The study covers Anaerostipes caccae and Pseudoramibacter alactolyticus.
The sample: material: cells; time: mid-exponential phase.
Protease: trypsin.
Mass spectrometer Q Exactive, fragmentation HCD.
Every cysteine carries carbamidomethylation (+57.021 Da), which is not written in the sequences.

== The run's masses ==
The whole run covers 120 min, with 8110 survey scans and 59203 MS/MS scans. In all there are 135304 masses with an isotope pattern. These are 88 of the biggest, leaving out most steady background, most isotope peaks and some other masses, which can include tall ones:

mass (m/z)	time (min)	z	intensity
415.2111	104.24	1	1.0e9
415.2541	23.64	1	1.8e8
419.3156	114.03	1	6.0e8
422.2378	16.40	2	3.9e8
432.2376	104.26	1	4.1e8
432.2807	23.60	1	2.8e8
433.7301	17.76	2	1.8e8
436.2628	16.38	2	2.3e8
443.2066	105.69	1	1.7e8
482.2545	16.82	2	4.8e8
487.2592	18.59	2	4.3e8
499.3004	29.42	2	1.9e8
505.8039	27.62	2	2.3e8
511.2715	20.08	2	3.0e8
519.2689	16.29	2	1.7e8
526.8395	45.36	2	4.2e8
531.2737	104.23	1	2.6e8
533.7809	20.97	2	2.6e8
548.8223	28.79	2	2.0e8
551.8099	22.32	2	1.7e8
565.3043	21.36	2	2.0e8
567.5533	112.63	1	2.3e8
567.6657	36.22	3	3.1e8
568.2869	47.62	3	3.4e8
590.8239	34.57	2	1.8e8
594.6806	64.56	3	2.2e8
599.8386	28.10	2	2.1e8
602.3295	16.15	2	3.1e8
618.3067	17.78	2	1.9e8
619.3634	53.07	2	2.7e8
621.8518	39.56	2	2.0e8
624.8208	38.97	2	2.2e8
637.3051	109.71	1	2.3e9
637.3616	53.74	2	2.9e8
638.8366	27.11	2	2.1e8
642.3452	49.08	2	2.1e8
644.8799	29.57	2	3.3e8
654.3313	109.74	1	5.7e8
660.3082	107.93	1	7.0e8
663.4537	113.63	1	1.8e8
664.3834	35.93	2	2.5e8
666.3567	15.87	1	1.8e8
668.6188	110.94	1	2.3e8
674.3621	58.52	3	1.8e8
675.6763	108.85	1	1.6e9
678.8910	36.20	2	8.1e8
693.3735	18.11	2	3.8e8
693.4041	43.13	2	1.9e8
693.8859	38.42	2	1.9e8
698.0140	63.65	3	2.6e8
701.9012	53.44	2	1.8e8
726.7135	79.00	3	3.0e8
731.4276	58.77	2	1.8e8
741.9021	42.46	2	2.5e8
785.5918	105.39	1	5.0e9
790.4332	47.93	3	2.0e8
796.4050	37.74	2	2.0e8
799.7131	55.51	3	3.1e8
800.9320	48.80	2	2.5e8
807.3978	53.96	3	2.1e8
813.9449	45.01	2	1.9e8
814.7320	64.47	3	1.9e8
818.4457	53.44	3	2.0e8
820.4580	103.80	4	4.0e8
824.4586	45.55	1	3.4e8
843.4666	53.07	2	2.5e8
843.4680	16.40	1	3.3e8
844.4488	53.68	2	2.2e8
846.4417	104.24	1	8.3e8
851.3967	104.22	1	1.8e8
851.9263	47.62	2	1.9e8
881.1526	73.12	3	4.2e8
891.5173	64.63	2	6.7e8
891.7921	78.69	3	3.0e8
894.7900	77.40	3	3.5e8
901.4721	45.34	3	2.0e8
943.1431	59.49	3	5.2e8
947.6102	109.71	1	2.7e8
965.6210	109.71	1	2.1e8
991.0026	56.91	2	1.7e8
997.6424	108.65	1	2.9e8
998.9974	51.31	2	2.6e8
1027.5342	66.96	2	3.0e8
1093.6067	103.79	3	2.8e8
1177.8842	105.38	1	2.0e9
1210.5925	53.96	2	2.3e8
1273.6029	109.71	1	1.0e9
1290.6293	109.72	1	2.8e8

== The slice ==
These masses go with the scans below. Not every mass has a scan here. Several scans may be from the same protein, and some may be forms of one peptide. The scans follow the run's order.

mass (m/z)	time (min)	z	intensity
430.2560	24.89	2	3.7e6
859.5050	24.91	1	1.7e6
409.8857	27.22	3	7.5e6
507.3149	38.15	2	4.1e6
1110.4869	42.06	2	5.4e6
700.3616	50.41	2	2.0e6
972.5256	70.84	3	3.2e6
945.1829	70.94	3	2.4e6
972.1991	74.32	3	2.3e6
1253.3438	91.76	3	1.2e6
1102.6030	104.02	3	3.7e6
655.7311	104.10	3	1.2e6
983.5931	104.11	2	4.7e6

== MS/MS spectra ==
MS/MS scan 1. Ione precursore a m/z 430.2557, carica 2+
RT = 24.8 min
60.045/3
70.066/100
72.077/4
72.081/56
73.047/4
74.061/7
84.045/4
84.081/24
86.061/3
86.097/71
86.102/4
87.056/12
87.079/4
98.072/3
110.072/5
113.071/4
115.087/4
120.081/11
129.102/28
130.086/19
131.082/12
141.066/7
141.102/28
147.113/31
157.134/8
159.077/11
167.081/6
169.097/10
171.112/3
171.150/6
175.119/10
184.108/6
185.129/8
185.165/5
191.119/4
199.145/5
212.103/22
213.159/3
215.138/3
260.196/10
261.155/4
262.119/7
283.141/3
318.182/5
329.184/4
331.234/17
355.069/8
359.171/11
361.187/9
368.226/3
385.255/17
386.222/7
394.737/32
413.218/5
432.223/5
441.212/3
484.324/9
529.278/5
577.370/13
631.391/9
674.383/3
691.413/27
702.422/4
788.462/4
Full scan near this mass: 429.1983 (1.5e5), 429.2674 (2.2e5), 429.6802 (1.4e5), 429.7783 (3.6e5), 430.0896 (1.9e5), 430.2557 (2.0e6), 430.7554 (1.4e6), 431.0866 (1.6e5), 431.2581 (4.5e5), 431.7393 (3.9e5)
What each peak is:
- 147.113: y1
- 260.196: y2
- 331.234: y3
- 577.370: y5
- 691.413: y6
- 788.462: y7
- 394.737: y7²⁺
- 169.097: b2
- 283.141: b3
- 529.278: b5
- 129.102: y1-H2O
- 130.086: y1-NH3
- 674.383: y6-NH3
- 386.222: y7-NH3²⁺
- 141.102: a2
- 157.134: int AL-CO
- 171.112: int VA
- 184.108: int PN-CO
- 185.129: int AL
- 212.103: int PN
- 262.119: int NF
- 318.182: int FVA
- 359.171: int PNF
- 361.187: int NFV
- 432.223: int NFVA
- 70.066: imm. P
- 72.081: imm. V
- 84.081: imm. K-NH3
- 86.097: imm. L/I
- 87.056: imm. N
- 120.081: imm. F
Match: APNFVALK (firm)

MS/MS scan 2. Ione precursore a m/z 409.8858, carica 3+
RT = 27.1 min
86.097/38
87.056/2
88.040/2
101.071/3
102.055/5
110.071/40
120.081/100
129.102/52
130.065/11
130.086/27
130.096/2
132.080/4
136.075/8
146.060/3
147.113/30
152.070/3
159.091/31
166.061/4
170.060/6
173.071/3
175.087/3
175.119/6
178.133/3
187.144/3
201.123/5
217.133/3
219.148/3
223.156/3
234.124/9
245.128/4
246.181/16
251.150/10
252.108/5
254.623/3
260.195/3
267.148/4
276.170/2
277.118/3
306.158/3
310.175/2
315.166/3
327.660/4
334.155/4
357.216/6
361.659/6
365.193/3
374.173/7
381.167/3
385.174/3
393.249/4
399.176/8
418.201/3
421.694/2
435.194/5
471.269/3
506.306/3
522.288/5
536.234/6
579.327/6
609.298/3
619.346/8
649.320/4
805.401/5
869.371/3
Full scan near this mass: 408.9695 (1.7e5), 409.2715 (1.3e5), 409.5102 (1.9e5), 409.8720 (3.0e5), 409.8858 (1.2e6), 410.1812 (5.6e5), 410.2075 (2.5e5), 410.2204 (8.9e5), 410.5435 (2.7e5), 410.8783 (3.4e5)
What each peak is:
- 147.113: y1
- 246.181: y2
- 522.288: y4
- 619.346: y5
- 310.175: y5²⁺
- 805.401: y7
- 609.298: b5
- 129.102: y1-H2O
- 130.086: y1-NH3
- 357.216: y3-H2O
- 267.148: a2
- 315.166: int KGE
- 374.173: int EPF
- 102.055: imm. E
- 120.081: imm. F
Match: FFKGEPFEVK (firm)

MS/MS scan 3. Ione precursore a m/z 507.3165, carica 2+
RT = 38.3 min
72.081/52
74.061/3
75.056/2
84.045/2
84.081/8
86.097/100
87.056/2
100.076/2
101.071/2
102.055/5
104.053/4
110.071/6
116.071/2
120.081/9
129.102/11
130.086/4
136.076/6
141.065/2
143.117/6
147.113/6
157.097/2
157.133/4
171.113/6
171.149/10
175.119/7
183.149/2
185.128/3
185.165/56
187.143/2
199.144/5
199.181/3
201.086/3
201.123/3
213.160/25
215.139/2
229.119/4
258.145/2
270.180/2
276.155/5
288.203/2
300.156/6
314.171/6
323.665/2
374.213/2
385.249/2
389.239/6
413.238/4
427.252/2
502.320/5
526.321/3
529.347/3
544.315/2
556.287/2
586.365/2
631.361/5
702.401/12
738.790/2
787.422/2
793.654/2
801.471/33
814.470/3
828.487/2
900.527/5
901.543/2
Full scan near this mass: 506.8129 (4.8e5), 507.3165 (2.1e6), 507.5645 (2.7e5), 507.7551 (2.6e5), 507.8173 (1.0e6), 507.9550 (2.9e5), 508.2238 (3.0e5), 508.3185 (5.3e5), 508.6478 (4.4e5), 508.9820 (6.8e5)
What each peak is:
- 147.113: y1
- 276.155: y2
- 389.239: y3
- 502.320: y4
- 631.361: y5
- 702.401: y6
- 801.471: y7
- 213.160: b2
- 129.102: y1-H2O
- 130.086: y1-NH3
- 258.145: y2-H2O
- 185.165: a2
- 143.117: int VA-CO
- 171.113: int VA
- 171.149: int VV-CO
- 199.144: int VV
- 201.086: int AE
- 270.180: int VVA
- 300.156: int VAE
- 314.171: int AEL
- 413.238: int VAEL
- 427.252: int AELL
- 72.081: imm. V
- 84.045: imm. E-H2O
- 84.081: imm. K-NH3
- 86.097: imm. L/I
- 102.055: imm. E
Match: IVVAELLEK (firm)

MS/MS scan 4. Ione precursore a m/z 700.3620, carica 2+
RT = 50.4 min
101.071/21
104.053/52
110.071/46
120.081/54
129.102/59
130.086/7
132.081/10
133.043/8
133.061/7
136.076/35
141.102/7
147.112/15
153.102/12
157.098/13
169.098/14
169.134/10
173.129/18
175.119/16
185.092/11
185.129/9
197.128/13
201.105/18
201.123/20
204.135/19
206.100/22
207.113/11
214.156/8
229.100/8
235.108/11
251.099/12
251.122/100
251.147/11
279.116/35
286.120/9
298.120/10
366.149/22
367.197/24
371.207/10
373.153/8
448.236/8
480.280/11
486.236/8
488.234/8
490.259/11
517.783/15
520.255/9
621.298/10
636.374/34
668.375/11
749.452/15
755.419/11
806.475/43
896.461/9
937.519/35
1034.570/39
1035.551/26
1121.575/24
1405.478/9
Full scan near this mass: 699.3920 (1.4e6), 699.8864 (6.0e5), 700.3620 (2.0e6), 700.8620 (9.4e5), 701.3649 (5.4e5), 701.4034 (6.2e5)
What each peak is:
- 147.112: y1
- 204.135: y2
- 367.197: y3
- 480.280: y4
- 636.374: y6
- 749.452: y7
- 806.475: y8
- 937.519: y9
- 1034.570: y10
- 517.783: y10²⁺
- 279.116: b2
- 366.149: b3
- 129.102: y1-H2O
- 130.086: y1-NH3
- 251.122: a2
- 157.098: int GV
- 185.092: int SP
- 201.105: int PM-CO
- 207.113: int FS-CO
- 229.100: int PM
- 235.108: int FS
- 286.120: int PMG
- 373.153: int SPMG
- 104.053: imm. M
- 120.081: imm. F
- 136.076: imm. Y
Match: MFSPMGIGVLYGK (firm)

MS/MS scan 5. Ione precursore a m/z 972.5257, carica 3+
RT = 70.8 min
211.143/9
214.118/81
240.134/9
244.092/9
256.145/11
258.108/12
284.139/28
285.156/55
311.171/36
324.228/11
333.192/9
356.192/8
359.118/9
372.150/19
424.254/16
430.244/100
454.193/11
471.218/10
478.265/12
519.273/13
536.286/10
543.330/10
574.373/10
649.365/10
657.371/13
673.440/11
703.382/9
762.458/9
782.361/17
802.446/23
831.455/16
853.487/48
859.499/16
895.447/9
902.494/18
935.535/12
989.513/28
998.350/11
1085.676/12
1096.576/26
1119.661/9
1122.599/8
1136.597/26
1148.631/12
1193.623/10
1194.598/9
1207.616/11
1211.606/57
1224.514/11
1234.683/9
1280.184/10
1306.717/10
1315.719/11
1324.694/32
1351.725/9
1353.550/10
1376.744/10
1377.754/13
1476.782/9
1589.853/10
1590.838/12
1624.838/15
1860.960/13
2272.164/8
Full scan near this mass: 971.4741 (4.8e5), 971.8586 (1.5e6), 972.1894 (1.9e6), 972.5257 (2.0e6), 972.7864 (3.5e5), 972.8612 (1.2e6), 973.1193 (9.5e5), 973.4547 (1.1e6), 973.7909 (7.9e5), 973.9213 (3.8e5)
What each peak is:
- 333.192: y2
- 430.244: y3
- 543.330: y4
- 657.371: y5
- 853.487: y7
- 1096.576: y10
- 1211.606: y11
- 1324.694: y12
- 1148.631: y21²⁺
- 214.118: b2
- 285.156: b3
- 356.192: b4
- 471.218: b5
- 703.382: b13²⁺
- 1476.782: b14
- 1589.853: b15
- 454.193: b5-NH3
- 211.143: int PL
- 244.092: int GGE
- 256.145: int PW-CO
- 258.108: int AAD
- 284.139: int PW
- 311.171: int PVN
- 324.228: int PLL
- 359.118: int N(+0.98)GGE
- 372.150: int NAAD
- 424.254: int PVNI
- 574.373: int PLLLH
- 673.440: int PLLLHV
Match: VNAADFPLLLHVDAIIN(+0.98)GGEPVNIPWK with an M+2 precursor (good)

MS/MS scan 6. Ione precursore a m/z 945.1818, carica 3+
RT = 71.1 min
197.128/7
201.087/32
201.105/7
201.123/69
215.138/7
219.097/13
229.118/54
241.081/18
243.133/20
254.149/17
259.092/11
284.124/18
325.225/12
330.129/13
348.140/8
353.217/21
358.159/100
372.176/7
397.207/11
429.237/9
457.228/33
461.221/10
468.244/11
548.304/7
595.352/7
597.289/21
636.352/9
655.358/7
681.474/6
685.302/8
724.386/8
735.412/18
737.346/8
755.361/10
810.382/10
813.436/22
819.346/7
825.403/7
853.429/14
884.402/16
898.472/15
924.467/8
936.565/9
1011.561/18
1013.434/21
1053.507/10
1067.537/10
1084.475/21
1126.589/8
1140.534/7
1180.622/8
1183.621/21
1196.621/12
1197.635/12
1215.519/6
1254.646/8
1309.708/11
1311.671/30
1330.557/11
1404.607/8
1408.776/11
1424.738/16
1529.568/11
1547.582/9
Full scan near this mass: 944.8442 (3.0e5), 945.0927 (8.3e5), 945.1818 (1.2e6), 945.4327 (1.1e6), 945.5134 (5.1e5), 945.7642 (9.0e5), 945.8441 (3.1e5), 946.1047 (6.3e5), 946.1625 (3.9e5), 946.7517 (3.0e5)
What each peak is:
- 636.352: y6
- 735.412: y7
- 898.472: y8
- 1011.561: y9
- 1126.589: y10
- 1183.621: y11
- 1254.646: y12
- 1311.671: y13
- 1424.738: y14
- 681.474: b6
- 1196.621: b12
- 1309.708: b13
- 655.358: b13²⁺
- 1408.776: b14
- 1067.537: y22-H2O²⁺
- 1197.635: b12 M+1
Match: KLLNLVGGGDDNIVLGAGDLYVTVFGGR with an M+1 precursor (good)

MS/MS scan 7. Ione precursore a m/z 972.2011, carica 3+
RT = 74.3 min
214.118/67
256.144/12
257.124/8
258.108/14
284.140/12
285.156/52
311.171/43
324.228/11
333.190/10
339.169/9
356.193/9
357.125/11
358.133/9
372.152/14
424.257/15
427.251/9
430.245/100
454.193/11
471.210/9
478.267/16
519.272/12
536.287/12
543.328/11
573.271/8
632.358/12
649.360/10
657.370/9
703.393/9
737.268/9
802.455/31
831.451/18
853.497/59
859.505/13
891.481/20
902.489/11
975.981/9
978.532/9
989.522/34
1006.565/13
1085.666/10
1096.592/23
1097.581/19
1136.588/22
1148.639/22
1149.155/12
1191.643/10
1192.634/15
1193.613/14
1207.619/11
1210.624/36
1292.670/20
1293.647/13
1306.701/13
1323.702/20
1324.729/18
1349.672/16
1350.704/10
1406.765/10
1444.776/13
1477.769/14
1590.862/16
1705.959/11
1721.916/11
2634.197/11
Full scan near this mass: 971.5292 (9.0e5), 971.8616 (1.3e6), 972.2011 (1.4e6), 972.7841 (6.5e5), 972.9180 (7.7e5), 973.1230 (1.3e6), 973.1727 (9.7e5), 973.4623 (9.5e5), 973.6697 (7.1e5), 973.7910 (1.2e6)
What each peak is:
- 333.190: y2
- 430.245: y3
- 543.328: y4
- 657.370: y5
- 853.497: y7
- 427.251: y7²⁺
- 1096.592: y10
- 1210.624: y11
- 1323.702: y12
- 1721.916: y16
- 214.118: b2
- 285.156: b3
- 356.193: b4
- 1191.643: b11
- 1193.613: y11-NH3
- 339.169: b4-NH3
- 454.193: b5-NH3
- 256.144: int PW-CO
- 257.124: int NAA
- 258.108: int AAD
- 284.140: int PW
- 311.171: int PVN
- 324.228: int PLL
- 358.133: int NGGE
- 372.152: int NAAD
- 424.257: int PVNI
Match: VNAADFPLLLHVDAIINGGEPVNIPWK with an M+2 precursor (good)

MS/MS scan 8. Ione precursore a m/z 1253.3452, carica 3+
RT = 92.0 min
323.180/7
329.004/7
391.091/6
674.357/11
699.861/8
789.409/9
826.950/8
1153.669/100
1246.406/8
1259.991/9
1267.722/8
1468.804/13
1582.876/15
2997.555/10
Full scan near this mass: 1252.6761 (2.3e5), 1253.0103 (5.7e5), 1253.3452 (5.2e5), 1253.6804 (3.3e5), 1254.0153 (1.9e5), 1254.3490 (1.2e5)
What each peak is:
- 674.357: y6
- 1153.669: y11
- 1468.804: y14
Match: VGVCLATSGPGATNLITGIASAYLDSIPVVAITGQVNR with an M+2 precursor (tentative)

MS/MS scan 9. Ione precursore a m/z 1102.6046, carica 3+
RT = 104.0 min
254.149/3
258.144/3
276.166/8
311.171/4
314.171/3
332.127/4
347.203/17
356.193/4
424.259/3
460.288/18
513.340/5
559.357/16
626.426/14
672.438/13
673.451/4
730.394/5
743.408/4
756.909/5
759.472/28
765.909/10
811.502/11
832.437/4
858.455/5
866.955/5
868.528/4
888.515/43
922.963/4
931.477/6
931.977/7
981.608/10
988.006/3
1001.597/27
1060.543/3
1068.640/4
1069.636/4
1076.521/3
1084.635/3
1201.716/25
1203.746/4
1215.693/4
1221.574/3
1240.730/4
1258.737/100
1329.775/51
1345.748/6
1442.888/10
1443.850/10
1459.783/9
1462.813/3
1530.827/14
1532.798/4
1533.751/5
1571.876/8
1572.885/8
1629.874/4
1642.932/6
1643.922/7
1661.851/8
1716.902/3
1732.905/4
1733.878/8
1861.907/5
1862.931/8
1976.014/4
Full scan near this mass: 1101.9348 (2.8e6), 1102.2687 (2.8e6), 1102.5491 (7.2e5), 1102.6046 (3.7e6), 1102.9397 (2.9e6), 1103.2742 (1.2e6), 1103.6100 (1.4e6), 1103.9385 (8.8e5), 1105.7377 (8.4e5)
What each peak is:
- 276.166: y2
- 347.203: y3
- 460.288: y4
- 559.357: y5
- 672.438: y6
- 759.472: y7
- 888.515: y8
- 1001.597: y9
- 1201.716: y11
- 1258.737: y12
- 1329.775: y13
- 1571.876: y15
- 1642.932: y16
- 513.340: b5
- 626.426: b6
- 811.502: b8
- 868.528: b9
- 981.608: b10
- 1068.640: b11
- 1215.693: b12
- 1459.783: b14
- 730.394: b14²⁺
- 1530.827: b15
- 765.909: b15²⁺
- 1661.851: b16
- 1732.905: b17
- 866.955: b17²⁺
- 1861.907: b18
- 931.477: b18²⁺
- 988.006: b19²⁺
- 1084.635: y10-H2O
- 1240.730: y12-H2O
- 756.909: b15-H2O²⁺
- 922.963: b18-NH3²⁺
- 258.144: int GLS
- 314.171: int AEL
- 332.127: int MAE
- 356.193: int LGQG
- 931.977: b18²⁺ M+1
- 1069.636: b11 M+1
- 1572.885: y15 M+1
- 1643.922: y16 M+1
Match: KIGTLLGQGLSFEDAMAELAGVTLESIVIATR with an M+2 precursor (firm)

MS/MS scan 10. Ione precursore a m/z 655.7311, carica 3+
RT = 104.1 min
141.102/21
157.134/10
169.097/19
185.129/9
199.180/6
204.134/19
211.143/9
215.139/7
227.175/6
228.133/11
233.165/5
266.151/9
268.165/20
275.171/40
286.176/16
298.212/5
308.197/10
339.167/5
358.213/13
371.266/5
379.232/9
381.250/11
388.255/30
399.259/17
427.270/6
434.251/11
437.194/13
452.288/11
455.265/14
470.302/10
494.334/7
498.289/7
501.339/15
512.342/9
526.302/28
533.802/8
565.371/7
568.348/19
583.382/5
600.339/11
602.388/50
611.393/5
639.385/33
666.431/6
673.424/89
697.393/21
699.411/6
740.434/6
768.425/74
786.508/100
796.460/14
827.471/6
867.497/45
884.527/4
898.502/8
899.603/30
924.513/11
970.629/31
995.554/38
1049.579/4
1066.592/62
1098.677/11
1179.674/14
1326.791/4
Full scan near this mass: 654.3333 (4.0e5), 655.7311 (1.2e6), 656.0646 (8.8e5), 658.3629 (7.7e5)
What each peak is:
- 204.134: y2
- 275.171: y3
- 388.255: y4
- 501.339: y5
- 602.388: y6
- 673.424: y7
- 786.508: y8
- 970.629: y10
- 1098.677: y11
- 1326.791: y13
- 169.097: b2
- 266.151: b3
- 379.232: b4
- 526.302: b5
- 639.385: b6
- 768.425: b7
- 867.497: b8
- 995.554: b9
- 1066.592: b10
- 1179.674: b11
- 141.102: a2
- 611.393: a6
- 740.434: a7
- 157.134: int AI-CO
- 185.129: int AI
- 199.180: int IL-CO
- 211.143: int PL
- 215.139: int TL
- 227.175: int IL
- 228.133: int VQ
- 268.165: int LAT-H2O
- 286.176: int LAT
- 298.212: int AIL
- 308.197: int PPL
- 358.213: int PLF
- 399.259: int ILAT
- 455.265: int PPLF
- 568.348: int PPLFI
- 600.339: int PLFIE
- 697.393: int PPLFIE
- 699.411: int PLFIEV
Match: APPLFIEVQAILATLLAGK (firm)

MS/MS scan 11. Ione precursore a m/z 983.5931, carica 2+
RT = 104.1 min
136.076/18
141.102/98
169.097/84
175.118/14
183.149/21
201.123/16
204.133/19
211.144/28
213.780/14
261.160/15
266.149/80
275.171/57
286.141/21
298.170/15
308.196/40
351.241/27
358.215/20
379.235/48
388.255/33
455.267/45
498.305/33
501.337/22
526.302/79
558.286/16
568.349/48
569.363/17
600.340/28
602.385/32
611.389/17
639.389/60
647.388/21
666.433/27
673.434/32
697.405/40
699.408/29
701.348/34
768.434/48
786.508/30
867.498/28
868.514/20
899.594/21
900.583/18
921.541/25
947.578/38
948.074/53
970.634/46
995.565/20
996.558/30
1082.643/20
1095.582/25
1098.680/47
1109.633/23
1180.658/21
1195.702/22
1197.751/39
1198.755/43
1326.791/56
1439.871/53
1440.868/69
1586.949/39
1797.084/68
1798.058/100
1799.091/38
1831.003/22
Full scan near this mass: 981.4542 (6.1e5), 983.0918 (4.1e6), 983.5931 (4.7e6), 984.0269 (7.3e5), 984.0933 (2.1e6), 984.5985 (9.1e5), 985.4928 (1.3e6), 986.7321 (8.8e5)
What each peak is:
- 204.133: y2
- 275.171: y3
- 388.255: y4
- 501.337: y5
- 602.385: y6
- 673.434: y7
- 786.508: y8
- 899.594: y9
- 970.634: y10
- 1098.680: y11
- 1197.751: y12
- 1326.791: y13
- 1439.871: y14
- 1586.949: y15
- 1797.084: y17
- 947.578: y18²⁺
- 169.097: b2
- 266.149: b3
- 379.235: b4
- 526.302: b5
- 639.389: b6
- 768.434: b7
- 867.498: b8
- 995.565: b9
- 141.102: a2
- 351.241: a4
- 498.305: a5
- 611.389: a6
- 183.149: int PL-CO
- 211.144: int PL
- 261.160: int LF
- 308.196: int PPL
- 455.267: int PPLF
- 568.349: int PPLFI
- 600.340: int PLFIE
- 699.408: int PLFIEV
- 948.074: y18²⁺ M+1
- 1198.755: y12 M+1
- 1440.868: y14 M+1
Match: APPLFIEVQAILATLLAGK with an M+1 precursor (firm)

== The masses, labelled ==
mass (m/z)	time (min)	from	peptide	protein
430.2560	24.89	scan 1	APNFVALK	efp
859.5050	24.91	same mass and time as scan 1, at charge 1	APNFVALK	efp
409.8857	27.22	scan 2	FFKGEPFEVK	efp
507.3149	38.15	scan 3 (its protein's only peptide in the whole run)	IVVAELLEK	ilvB (rests on one peptide)
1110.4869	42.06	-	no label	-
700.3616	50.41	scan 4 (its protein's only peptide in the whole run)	MFSPMGIGVLYGK	sufS (rests on one peptide)
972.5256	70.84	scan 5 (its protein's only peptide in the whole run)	VNAADFPLLLHVDAIIN(+0.98)GGEPVNIPWK with an M+2 precursor	Glycerol-3-phosphate dehydrogenase (E6MHX7) (rests on one peptide)
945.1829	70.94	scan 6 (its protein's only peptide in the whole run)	KLLNLVGGGDDNIVLGAGDLYVTVFGGR with an M+1 precursor	Glycerol-3-phosphate dehydrogenase (E6MHX7) (rests on one peptide)
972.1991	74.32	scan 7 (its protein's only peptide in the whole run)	VNAADFPLLLHVDAIINGGEPVNIPWK with an M+2 precursor	Glycerol-3-phosphate dehydrogenase (E6MHX7) (rests on one peptide)
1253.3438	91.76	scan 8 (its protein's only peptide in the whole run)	VGVCLATSGPGATNLITGIASAYLDSIPVVAITGQVNR with an M+2 precursor (uncertain)	ilvB, if the peptide is right (rests on one peptide)
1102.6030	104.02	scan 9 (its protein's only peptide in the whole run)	KIGTLLGQGLSFEDAMAELAGVTLESIVIATR with an M+2 precursor	Glycerol-3-phosphate dehydrogenase (E6MHX7) (rests on one peptide)
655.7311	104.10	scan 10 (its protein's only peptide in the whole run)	APPLFIEVQAILATLLAGK	Lipid kinase, YegS/Rv2252/BmrU family (E6MJR9) (rests on one peptide)
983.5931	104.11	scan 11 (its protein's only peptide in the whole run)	APPLFIEVQAILATLLAGK with an M+1 precursor	Lipid kinase, YegS/Rv2252/BmrU family (E6MJR9) (rests on one peptide)

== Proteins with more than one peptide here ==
- Scans 1 and 2: 2 peptides of Elongation factor P (efp, E6MEV3). These scans cover residues 115-132 of its 185 residues.
- Scans 5, 6, 7 and 9: 3 peptides of Glycerol-3-phosphate dehydrogenase (HMP0721_1682, E6MHX7). These scans cover residues 244-271, 274-305 and 319-345 of its 353 residues.